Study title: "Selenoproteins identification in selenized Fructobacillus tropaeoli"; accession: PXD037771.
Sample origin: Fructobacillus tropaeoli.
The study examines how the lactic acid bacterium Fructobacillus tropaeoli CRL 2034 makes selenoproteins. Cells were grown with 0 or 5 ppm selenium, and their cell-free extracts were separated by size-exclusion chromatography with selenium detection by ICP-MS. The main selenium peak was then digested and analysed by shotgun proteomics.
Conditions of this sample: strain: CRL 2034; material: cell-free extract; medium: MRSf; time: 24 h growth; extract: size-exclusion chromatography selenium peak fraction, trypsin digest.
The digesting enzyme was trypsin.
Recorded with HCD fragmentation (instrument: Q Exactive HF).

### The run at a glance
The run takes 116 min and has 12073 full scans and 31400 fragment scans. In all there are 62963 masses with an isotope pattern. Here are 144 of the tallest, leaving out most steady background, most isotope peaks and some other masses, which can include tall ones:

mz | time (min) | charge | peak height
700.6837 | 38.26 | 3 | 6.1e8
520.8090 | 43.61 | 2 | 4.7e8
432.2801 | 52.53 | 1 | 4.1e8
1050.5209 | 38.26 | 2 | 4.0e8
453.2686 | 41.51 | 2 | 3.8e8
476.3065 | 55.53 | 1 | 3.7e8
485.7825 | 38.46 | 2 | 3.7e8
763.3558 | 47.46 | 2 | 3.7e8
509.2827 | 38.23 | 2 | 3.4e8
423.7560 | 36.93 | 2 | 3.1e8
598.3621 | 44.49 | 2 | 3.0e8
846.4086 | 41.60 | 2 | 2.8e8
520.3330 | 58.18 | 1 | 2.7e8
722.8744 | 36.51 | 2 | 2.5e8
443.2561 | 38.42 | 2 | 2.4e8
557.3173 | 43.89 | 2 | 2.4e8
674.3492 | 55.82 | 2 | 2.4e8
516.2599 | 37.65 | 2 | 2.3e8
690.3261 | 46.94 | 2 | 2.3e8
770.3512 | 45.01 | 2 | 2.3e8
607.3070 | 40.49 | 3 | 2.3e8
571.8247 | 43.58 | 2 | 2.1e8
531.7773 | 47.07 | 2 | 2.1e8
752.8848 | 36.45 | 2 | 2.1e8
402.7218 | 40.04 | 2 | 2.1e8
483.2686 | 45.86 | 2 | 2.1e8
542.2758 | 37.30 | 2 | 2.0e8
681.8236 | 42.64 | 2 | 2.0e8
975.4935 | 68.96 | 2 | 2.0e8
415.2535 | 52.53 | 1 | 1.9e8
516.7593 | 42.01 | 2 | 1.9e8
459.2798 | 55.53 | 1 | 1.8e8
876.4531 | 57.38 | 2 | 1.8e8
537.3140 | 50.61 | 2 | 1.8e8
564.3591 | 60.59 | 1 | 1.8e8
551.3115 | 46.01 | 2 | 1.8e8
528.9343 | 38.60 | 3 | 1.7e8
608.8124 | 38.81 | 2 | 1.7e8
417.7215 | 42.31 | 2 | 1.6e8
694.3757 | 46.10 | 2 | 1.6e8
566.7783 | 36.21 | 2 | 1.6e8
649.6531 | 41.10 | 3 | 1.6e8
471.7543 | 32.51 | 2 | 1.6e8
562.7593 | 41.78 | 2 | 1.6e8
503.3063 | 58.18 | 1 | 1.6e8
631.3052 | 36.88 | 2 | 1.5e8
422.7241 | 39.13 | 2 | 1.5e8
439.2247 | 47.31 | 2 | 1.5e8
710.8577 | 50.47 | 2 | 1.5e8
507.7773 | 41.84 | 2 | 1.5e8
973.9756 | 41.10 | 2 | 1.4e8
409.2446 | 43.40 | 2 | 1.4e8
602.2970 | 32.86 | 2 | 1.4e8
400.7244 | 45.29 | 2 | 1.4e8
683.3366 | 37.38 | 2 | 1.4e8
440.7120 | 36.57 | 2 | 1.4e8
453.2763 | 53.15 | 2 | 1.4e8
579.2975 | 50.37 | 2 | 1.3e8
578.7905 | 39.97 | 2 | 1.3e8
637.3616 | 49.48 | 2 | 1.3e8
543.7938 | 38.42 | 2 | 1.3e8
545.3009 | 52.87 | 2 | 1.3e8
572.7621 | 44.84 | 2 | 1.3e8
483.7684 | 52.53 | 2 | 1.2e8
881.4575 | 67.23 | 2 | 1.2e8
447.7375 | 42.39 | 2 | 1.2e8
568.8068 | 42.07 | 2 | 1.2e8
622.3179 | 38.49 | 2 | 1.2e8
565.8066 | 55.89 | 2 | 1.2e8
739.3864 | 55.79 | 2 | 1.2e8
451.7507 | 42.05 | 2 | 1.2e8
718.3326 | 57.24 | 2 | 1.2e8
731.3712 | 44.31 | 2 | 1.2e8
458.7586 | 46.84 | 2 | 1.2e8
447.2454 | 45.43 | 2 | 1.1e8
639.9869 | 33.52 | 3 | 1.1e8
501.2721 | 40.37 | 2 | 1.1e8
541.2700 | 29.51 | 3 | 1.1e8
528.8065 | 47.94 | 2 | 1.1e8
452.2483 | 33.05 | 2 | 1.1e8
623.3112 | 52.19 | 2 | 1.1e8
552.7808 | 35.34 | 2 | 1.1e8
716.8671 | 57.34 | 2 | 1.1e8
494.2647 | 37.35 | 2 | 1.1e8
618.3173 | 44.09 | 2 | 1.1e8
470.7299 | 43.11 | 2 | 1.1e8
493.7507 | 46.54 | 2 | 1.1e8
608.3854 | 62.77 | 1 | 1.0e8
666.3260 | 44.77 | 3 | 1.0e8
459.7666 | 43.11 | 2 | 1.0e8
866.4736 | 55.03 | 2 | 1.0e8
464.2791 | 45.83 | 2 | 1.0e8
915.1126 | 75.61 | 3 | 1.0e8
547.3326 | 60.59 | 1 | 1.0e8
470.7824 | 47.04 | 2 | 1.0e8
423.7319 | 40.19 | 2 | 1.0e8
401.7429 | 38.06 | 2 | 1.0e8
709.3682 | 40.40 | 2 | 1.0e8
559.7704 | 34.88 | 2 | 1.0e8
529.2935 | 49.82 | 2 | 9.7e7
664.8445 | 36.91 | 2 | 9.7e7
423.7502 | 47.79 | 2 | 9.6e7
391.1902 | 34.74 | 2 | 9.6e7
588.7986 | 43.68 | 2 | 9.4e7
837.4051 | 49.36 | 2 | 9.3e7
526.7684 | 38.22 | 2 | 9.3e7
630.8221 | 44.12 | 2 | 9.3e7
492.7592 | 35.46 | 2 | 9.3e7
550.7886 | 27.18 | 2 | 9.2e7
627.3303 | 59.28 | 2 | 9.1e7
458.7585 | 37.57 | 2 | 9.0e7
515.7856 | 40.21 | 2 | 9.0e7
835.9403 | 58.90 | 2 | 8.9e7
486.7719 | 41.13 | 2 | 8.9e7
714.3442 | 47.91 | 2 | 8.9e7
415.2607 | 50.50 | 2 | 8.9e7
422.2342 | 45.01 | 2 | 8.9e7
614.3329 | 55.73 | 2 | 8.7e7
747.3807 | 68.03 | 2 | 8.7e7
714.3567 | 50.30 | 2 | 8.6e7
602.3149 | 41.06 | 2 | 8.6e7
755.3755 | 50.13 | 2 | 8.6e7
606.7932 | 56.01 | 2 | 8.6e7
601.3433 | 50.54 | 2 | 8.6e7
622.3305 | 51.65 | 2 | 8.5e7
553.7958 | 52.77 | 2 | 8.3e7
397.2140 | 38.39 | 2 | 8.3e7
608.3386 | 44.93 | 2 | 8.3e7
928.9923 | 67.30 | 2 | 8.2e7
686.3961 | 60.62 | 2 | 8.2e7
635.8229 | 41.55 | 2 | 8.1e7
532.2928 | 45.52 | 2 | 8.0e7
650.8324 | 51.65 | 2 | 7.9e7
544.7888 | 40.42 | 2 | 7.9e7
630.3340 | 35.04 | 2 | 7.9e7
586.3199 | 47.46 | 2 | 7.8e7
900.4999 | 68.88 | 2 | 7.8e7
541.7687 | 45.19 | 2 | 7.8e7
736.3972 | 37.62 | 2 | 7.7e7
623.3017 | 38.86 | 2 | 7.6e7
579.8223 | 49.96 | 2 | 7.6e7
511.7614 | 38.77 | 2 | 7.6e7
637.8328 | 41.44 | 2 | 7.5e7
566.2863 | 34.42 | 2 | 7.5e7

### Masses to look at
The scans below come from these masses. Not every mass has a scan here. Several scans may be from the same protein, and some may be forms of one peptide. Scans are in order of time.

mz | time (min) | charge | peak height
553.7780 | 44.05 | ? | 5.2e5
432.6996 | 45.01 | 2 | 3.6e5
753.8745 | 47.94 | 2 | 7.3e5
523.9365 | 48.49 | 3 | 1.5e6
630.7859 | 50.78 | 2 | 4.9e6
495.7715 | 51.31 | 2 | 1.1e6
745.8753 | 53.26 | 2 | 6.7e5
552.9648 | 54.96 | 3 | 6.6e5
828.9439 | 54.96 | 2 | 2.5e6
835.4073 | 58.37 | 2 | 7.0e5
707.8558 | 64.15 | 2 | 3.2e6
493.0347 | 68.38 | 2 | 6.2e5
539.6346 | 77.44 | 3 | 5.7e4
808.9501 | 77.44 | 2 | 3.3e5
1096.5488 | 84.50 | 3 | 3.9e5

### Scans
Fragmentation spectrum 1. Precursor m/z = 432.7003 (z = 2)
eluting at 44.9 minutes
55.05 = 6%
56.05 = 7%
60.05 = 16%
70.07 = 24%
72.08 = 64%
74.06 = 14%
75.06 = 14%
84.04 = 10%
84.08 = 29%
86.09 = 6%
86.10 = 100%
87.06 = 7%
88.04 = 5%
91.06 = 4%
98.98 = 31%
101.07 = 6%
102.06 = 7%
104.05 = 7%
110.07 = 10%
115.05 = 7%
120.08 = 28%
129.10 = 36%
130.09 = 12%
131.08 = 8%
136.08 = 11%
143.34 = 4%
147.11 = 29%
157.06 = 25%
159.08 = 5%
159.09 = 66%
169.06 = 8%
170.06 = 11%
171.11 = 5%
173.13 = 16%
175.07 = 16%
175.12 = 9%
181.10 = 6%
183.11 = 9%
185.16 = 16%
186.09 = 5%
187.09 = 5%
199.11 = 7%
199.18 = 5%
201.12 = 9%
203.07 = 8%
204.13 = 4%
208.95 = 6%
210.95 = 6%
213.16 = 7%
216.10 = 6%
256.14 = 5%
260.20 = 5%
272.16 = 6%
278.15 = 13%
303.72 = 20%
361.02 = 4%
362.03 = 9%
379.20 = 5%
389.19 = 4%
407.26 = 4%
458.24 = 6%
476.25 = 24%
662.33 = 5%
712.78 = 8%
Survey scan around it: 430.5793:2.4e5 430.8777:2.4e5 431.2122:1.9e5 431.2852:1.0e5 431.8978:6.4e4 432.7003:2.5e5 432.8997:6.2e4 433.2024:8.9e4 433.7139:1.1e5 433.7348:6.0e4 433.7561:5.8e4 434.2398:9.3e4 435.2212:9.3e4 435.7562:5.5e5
Proposed peptide: SDWPTMK
Confidence in the match: 0.99
From: N5-carboxyaminoimidazole ribonucleotide mutase (purE, A0A3F3H1G8)
Ions assigned:
mz,ion
60.05,a1
70.07,immonium P
74.06,immonium T
84.08,immonium K-NH3
88.04,immonium D
104.05,immonium M
129.10,y1-H2O
130.09,y1-NH3
147.11,y1
159.09,immonium W
175.07,a2
203.07,b2
278.15,y2
379.20,y3
458.24,y4-H2O
476.25,y4
662.33,y5

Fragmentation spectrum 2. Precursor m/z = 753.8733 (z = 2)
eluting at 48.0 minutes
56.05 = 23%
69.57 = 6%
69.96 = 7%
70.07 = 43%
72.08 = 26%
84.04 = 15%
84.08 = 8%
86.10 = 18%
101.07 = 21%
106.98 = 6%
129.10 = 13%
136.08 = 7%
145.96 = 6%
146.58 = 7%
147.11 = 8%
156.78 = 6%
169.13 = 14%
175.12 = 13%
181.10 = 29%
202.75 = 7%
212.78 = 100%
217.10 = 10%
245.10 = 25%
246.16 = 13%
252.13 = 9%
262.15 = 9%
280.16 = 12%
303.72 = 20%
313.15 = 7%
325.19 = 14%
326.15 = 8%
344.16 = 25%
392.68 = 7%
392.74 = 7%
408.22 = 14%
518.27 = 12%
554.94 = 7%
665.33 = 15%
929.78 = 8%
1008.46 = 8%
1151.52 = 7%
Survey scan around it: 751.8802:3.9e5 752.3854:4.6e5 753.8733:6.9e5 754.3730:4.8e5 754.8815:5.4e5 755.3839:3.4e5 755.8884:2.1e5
Proposed peptide: M[Oxidation]PVQLQEFGSQAR
Confidence in the match: 0.99
From: N5-carboxyaminoimidazole ribonucleotide mutase (purE, A0A3F3H1G8)
Ions assigned:
mz,ion
70.07,immonium P
72.08,immonium V
84.04,immonium E-H2O
86.10,immonium L/I
101.07,immonium Q
175.12,y1
181.10,b2-CH4SO
217.10,a2
245.10,b2
246.16,y2
280.16,b3-CH4SO
325.19,int. PVQ
326.15,b3-H2O
344.16,b3
408.22,b4-CH4SO
518.27,y5
665.33,y6

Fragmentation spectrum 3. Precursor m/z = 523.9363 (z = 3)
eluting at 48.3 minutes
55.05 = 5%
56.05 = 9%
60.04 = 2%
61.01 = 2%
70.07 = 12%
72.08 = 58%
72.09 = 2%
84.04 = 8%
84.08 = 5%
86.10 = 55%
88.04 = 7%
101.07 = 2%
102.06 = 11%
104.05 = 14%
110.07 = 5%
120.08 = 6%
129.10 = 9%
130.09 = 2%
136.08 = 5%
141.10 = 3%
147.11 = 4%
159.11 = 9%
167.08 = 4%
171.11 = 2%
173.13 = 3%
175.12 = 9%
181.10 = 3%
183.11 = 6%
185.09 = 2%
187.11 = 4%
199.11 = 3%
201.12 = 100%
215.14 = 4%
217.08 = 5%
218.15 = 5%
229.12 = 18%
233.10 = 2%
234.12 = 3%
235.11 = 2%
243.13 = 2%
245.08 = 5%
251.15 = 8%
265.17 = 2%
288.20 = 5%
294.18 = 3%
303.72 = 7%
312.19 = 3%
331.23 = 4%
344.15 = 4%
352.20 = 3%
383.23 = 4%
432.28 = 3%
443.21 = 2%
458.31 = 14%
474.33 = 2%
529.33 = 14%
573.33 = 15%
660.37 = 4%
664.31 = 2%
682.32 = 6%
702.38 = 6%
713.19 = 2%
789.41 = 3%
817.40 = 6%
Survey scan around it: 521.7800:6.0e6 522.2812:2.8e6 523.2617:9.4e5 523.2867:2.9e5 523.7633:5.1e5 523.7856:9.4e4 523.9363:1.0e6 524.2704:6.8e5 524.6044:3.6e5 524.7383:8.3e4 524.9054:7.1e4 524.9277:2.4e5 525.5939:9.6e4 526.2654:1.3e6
Proposed peptide: LHTTGDGVEMPTLAK
Confidence in the match: 0.99
From: bis(5'-nucleosyl)-tetraphosphatase (symmetrical) (FTRO_0060270, A0A3F3H090)
Ions assigned:
mz,ion
70.07,immonium P
72.08,immonium V
84.04,immonium E-H2O
84.08,immonium K-NH3
86.10,immonium L/I
88.04,immonium D
102.06,immonium E
104.05,immonium M
110.07,immonium H
129.10,y1-H2O
130.09,y1-NH3
147.11,y1
171.11,int. PT-CO
181.10,int. PT-H2O
199.11,int. PT
201.12,y2-NH3
215.14,int. TL
218.15,y2
229.12,int. VE
251.15,b2
265.17,y5 2+
294.18,int. PTL-H2O
312.19,int. PTL
331.23,y3
352.20,b3
383.23,int. PTLA
432.28,y4
529.33,y5
660.37,y6
664.31,b7-H2O
682.32,b7
789.41,y7

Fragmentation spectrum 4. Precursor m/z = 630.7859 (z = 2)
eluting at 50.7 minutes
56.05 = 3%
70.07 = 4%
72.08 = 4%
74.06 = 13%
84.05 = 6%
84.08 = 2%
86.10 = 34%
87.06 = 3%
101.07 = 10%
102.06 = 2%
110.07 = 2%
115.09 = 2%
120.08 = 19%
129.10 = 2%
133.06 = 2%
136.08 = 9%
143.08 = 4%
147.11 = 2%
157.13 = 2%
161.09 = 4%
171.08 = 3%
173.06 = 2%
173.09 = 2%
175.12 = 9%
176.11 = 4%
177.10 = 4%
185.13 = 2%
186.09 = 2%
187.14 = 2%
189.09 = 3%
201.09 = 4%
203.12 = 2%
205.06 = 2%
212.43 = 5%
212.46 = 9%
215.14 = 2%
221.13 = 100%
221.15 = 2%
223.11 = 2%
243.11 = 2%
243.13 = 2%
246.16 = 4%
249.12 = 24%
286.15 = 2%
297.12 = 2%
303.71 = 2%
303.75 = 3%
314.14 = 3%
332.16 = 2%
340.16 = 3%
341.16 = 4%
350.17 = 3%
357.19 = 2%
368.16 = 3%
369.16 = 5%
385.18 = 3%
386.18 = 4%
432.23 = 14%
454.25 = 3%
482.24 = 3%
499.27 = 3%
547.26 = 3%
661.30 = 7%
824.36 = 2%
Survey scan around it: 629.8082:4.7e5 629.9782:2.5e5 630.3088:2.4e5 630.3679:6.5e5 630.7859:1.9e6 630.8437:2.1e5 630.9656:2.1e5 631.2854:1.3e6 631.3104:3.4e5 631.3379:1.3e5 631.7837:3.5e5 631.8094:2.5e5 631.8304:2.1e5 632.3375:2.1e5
Proposed peptide: TFTSYNDWAR
Confidence in the match: 0.99
From: bis(5'-nucleosyl)-tetraphosphatase (symmetrical) (FTRO_0060270, A0A3F3H090)
Ions assigned:
mz,ion
74.06,a1
87.06,immonium N
120.08,immonium F
136.08,immonium Y
161.09,int. TS-CO
171.08,int. TS-H2O
175.12,y1
189.09,int. TS
221.13,a2
246.16,y2
249.12,b2
332.16,b3-H2O
350.17,b3
432.23,y3
547.26,y4
661.30,y5
824.36,y6

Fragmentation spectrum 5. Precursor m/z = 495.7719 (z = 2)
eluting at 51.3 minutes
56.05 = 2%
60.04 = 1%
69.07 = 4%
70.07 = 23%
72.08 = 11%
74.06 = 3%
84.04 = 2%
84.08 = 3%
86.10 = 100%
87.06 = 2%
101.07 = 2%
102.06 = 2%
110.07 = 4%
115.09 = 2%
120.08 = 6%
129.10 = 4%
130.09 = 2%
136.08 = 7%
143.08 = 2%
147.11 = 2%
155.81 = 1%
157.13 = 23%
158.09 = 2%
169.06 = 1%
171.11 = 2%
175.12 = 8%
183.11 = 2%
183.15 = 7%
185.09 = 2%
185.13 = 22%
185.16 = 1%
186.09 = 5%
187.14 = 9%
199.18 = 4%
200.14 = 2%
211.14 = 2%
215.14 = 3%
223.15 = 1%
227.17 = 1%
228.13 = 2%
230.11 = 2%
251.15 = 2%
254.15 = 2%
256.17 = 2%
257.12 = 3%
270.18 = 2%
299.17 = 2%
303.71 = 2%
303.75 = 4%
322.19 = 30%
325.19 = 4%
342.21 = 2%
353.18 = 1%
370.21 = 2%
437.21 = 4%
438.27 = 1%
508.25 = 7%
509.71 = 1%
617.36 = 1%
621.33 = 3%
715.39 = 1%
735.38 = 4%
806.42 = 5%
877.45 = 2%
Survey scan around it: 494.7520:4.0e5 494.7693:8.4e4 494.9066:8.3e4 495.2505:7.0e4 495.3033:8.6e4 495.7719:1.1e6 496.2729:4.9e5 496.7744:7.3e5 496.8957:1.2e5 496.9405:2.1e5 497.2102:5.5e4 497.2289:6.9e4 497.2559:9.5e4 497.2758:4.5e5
Proposed peptide: IAANLADFR
Confidence in the match: 0.99
From: N5-carboxyaminoimidazole ribonucleotide mutase (purE, A0A3F3H1G8)
Ions assigned:
mz,ion
86.10,immonium L/I
87.06,immonium N
115.09,int. AA-CO
120.08,immonium F
143.08,int. AA
157.13,a2
158.09,y1-NH3
175.12,y1
185.13,b2
186.09,int. AN
200.14,int. NL-CO
228.13,int. NL
256.17,b3
257.12,int. AAN
299.17,int. ANL
322.19,y2
342.21,a4
353.18,b4-NH3
370.21,b4
437.21,y3
508.25,y4
621.33,y5
735.38,y6
806.42,y7
877.45,y8

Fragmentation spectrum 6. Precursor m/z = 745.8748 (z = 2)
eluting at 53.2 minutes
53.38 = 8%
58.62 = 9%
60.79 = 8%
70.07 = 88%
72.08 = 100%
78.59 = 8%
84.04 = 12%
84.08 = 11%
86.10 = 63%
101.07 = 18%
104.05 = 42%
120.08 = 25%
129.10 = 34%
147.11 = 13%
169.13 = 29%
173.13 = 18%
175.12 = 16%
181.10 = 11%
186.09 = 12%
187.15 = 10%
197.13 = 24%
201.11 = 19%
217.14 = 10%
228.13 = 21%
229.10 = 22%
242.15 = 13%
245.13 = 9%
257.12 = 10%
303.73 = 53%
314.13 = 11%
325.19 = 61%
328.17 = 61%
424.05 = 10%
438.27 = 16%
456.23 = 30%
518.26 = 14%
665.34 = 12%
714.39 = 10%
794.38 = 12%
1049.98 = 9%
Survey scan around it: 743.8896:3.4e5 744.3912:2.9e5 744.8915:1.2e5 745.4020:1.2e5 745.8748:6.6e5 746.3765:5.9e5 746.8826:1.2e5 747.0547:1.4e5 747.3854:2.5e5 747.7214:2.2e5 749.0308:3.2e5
Against scan 2, this peptide measures about 16.00 Da lighter. Shared peaks include scan 2's y1, y5 and y6. Shifted by that mass: that scan's b2 to 229.10, b3 to 328.17.
Proposed peptide: MPVQLQEFGSQAR
Confidence in the match: 0.99
From: N5-carboxyaminoimidazole ribonucleotide mutase (purE, A0A3F3H1G8)
Ions assigned:
mz,ion
70.07,immonium P
72.08,immonium V
84.04,immonium E-H2O
86.10,immonium L/I
101.07,immonium Q
104.05,immonium M
120.08,immonium F
169.13,int. PV-CO
175.12,y1
197.13,int. PV
201.11,a2
228.13,int. VQ
229.10,b2
242.15,int. QL
325.19,int. PVQ
328.17,b3
438.27,int. PVQL
456.23,b4
518.26,y5
665.34,y6
794.38,y7

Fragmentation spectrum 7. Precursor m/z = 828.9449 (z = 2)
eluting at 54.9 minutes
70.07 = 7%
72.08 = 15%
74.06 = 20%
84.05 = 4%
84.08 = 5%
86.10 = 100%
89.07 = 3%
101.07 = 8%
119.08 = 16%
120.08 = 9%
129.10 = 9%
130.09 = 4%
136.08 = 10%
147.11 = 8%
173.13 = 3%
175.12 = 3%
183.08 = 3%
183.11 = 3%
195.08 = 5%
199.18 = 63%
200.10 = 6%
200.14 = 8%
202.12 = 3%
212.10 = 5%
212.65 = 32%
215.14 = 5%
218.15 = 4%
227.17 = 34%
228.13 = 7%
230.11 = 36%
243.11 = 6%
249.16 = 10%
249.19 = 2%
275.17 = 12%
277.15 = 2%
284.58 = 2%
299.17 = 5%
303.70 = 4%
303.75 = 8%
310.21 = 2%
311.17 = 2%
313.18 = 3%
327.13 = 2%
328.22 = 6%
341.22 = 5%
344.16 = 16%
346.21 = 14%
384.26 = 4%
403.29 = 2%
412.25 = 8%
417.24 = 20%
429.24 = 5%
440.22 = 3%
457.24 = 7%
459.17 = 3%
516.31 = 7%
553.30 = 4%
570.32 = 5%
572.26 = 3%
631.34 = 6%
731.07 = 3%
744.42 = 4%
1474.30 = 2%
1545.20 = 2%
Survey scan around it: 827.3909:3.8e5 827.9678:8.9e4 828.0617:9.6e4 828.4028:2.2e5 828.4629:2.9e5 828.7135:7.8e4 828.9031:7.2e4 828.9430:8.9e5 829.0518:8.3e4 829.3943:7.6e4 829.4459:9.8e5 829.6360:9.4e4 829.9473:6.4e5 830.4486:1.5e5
Proposed peptide: IITQNIDDLDVAAGAK
Confidence in the match: 0.99
From: protein acetyllysine N-acetyltransferase (ndpA, A0A3F3H1C7)
Ions assigned:
mz,ion
72.08,immonium V
74.06,immonium T
84.05,immonium Q-NH3
84.08,immonium K-NH3
86.10,immonium L/I
101.07,immonium Q
129.10,y1-H2O
130.09,y1-NH3
147.11,y1
199.18,a2
200.10,int. AAG
200.14,y2-H2O
202.12,int. TQ-CO
212.10,int. TQ-H2O
215.14,int. IT
218.15,y2
227.17,b2
228.13,int. NI
230.11,int. TQ
243.11,int. QN
275.17,y3
299.17,int. VAAG
310.21,b3-H2O
328.22,b3
344.16,int. TQN
346.21,y4
417.24,y5
457.24,int. ITQN
459.17,int. DDLD
516.31,y6
553.30,b5-NH3
570.32,b5
631.34,y7
744.42,y8

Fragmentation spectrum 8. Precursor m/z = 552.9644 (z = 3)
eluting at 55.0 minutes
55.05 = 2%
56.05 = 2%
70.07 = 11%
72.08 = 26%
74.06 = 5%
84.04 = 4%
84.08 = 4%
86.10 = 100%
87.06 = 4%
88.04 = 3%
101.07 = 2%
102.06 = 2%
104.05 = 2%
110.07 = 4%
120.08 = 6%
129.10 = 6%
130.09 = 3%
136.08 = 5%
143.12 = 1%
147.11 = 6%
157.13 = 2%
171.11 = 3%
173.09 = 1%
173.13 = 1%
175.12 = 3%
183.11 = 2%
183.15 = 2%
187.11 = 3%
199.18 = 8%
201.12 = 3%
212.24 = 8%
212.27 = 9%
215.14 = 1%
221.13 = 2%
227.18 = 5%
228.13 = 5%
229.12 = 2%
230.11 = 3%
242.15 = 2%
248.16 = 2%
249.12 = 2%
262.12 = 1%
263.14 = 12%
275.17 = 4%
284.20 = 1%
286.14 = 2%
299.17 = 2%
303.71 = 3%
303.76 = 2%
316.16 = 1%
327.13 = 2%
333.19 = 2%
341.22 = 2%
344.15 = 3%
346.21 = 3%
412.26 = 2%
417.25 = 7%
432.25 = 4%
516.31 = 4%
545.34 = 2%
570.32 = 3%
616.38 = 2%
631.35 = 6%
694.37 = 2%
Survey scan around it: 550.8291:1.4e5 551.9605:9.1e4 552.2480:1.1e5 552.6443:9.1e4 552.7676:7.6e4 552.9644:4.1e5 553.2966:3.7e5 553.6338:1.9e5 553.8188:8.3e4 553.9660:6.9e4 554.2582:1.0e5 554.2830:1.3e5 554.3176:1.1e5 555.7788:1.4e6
The same neutral mass as scan 7, in a different charge state and at about the same time. The peaks in common include that scan's b2, b5, y1, y3, y4, y5, y6 and y7.
Proposed peptide: IITQNIDDLDVAAGAK
Confidence in the match: 0.99
From: protein acetyllysine N-acetyltransferase (ndpA, A0A3F3H1C7)
Ions assigned:
mz,ion
72.08,immonium V
74.06,y1 2+
84.04,immonium Q-NH3
84.08,immonium K-NH3
86.10,immonium L/I
87.06,immonium N
88.04,immonium D
101.07,immonium Q
129.10,y1-H2O
130.09,y1-NH3
143.12,int. VA-CO
147.11,y1
171.11,int. VA
199.18,a2
201.12,y2-NH3
215.14,int. IT
227.18,b2
228.13,int. NI
229.12,int. ID
230.11,int. TQ
242.15,int. VAA
275.17,y3
286.14,int. DVA
299.17,int. VAAG
344.15,int. TQN
346.21,y4
417.25,y5
516.31,y6
570.32,b5
631.35,y7

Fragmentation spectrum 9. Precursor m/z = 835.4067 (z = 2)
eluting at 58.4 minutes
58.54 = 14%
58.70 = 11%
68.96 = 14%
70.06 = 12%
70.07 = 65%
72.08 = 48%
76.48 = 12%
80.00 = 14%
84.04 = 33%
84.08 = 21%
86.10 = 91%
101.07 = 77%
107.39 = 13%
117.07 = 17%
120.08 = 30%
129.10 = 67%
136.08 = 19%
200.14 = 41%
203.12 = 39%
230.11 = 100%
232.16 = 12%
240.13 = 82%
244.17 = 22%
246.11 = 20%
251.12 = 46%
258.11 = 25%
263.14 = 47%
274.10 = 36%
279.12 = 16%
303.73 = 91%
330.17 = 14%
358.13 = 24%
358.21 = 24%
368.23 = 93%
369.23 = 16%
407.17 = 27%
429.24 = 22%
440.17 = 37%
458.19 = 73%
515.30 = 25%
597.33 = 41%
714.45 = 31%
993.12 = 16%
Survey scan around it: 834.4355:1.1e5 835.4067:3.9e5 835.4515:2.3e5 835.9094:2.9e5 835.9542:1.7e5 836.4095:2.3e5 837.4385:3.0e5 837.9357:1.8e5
Proposed peptide: FMQENLYFPAAKPN
Confidence in the match: 0.85
From: protein acetyllysine N-acetyltransferase (ndpA, A0A3F3H1C7)
Ions assigned:
mz,ion
70.07,immonium P
84.04,immonium E-H2O
84.08,immonium K-NH3
86.10,immonium L/I
101.07,immonium Q
120.08,immonium F
136.08,immonium Y
230.11,y2
240.13,int. PAA
251.12,a2
279.12,b2
358.21,y3
368.23,int. PAAK
407.17,b3
429.24,y4
597.33,y6

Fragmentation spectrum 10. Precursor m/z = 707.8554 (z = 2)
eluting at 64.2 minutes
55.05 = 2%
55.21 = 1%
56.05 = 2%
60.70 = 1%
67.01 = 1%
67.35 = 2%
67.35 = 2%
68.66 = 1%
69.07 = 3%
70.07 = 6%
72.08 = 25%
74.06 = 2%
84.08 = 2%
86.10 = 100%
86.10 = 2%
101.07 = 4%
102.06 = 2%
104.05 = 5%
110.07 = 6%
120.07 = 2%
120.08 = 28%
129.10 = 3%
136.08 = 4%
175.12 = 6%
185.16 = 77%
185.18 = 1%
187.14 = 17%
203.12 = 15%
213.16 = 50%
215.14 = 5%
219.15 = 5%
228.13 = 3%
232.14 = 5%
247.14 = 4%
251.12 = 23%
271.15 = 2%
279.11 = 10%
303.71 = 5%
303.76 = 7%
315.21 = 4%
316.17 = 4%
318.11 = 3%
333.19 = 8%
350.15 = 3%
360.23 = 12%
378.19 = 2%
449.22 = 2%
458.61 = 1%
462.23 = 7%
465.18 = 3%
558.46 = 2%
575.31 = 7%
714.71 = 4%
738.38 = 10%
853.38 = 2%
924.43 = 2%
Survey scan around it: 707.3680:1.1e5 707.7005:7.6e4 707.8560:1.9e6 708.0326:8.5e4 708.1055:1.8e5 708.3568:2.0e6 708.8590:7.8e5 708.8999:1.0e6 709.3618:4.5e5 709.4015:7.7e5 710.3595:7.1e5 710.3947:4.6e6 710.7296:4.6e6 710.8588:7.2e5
Proposed peptide: IVFMADYLETGR
Confidence in the match: 0.99
From: bis(5'-nucleosyl)-tetraphosphatase (symmetrical) (FTRO_0060270, A0A3F3H090)
Ions assigned:
mz,ion
72.08,immonium V
74.06,immonium T
86.10,immonium L/I
102.06,immonium E
104.05,immonium M
120.08,immonium F
136.08,immonium Y
175.12,y1
185.16,a2
213.16,b2
219.15,int. VF-CO
232.14,y2
247.14,int. VF
251.12,int. FM-CO
279.11,int. FM
316.17,y3-NH3
318.11,int. MAD
333.19,y3
350.15,int. FMA
360.23,b3
378.19,int. VFM
449.22,int. VFMA
462.23,y4
465.18,int. FMAD
575.31,y5
738.38,y6
924.43,y8

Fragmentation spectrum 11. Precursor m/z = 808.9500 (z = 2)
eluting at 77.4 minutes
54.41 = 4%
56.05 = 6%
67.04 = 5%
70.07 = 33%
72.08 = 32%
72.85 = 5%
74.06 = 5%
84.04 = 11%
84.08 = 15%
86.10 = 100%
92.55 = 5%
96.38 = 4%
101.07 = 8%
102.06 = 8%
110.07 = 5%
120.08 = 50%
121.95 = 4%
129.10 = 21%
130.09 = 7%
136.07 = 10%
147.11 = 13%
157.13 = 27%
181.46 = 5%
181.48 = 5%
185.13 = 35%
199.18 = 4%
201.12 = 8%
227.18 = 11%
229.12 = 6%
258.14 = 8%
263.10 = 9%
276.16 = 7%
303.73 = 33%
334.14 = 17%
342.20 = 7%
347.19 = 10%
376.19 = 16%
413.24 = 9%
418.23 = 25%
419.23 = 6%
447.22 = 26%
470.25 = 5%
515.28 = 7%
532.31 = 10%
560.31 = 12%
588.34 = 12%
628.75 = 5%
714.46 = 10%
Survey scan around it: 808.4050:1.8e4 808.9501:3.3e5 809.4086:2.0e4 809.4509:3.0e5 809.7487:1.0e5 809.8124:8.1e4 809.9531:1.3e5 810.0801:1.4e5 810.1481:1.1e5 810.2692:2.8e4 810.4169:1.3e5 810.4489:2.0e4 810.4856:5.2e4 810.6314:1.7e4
Proposed peptide: LAFDLLQDLGIAAEK
Confidence in the match: 0.99
From: N5-carboxyaminoimidazole ribonucleotide mutase (purE, A0A3F3H1G8)
Ions assigned:
mz,ion
84.04,immonium E-H2O
84.08,immonium K-NH3
86.10,immonium L/I
101.07,immonium Q
102.06,immonium E
120.08,immonium F
129.10,y1-H2O
130.09,y1-NH3
147.11,y1
157.13,a2
185.13,b2
199.18,int. LL-CO
201.12,int. DL-CO
227.18,int. LL
229.12,int. DL
258.14,y2-H2O
263.10,int. FD
276.16,y2
334.14,int. AFD
342.20,int. DLL
347.19,y3
376.19,int. FDL
418.23,y4
419.23,a4
447.22,b4
532.31,a5
560.31,b5
588.34,y6

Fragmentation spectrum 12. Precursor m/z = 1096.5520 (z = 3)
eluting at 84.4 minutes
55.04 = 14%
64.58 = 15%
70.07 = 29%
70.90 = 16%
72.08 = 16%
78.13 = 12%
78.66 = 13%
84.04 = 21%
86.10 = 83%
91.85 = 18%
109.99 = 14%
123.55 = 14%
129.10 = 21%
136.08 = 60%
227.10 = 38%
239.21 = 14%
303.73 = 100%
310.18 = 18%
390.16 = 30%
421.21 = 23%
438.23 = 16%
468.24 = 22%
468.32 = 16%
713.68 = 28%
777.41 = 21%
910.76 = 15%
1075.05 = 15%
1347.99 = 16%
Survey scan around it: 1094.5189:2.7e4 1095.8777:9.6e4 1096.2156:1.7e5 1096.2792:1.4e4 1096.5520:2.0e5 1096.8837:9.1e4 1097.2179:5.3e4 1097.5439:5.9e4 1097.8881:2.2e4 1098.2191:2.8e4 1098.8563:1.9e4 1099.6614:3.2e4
Proposed peptide: NGVYQGLDLAPEYLLSDQAFAEIPEIQYK as its M+3 isotope
Confidence in the match: 0.50
Runners-up: N[Deamidated]GVYQGLDLAPEYLLSDQAFAEIPEIQYK as its M+2 isotope, 0.10
From: protein acetyllysine N-acetyltransferase (ndpA, A0A3F3H1C7), if the peptide is right
Ions assigned (best match):
mz,ion
70.07,immonium P
72.08,immonium V
84.04,immonium E-H2O
86.10,immonium L/I
129.10,y1-H2O
136.08,immonium Y
310.18,y2
390.16,int. PEY
421.21,y3-NH3
438.23,y3
468.24,int. PEIQ
777.41,y6

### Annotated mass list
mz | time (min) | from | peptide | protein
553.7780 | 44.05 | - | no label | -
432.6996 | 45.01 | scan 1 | SDWPTMK | purE
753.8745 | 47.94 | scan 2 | M[Oxidation]PVQLQEFGSQAR | purE
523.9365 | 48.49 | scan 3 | LHTTGDGVEMPTLAK | bis(5'-nucleosyl)-tetraphosphatase (symmetrical) (A0A3F3H090)
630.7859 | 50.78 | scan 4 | TFTSYNDWAR | bis(5'-nucleosyl)-tetraphosphatase (symmetrical) (A0A3F3H090)
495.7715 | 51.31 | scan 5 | IAANLADFR | purE
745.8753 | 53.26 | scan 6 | MPVQLQEFGSQAR | purE
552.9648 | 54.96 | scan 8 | IITQNIDDLDVAAGAK | ndpA
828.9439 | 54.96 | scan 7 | IITQNIDDLDVAAGAK | ndpA
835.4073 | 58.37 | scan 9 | FMQENLYFPAAKPN | ndpA
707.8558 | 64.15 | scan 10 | IVFMADYLETGR | bis(5'-nucleosyl)-tetraphosphatase (symmetrical) (A0A3F3H090)
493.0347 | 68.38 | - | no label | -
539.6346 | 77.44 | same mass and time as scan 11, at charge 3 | LAFDLLQDLGIAAEK | purE
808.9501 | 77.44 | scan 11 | LAFDLLQDLGIAAEK | purE
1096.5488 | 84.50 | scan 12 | NGVYQGLDLAPEYLLSDQAFAEIPEIQYK as its M+3 isotope (only a guess) | ndpA, if the peptide is right

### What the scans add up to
- Scans 1, 2, 5, 6 and 11: 4 peptides of N5-carboxyaminoimidazole ribonucleotide mutase (purE, A0A3F3H1G8). These scans cover residues 13-34, 42-54 and 139-147 of its 162 residues.
- Scans 3, 4 and 10: 3 peptides of bis(5'-nucleosyl)-tetraphosphatase (symmetrical) (FTRO_0060270, A0A3F3H090). These scans cover residues 113-139 and 181-190 of its 194 residues.
- Scans 7, 8 and 9: 2 peptides of protein acetyllysine N-acetyltransferase (ndpA, A0A3F3H1C7). These scans cover residues 67-80 and 97-112 of its 240 residues. Scan 12 may belong here too.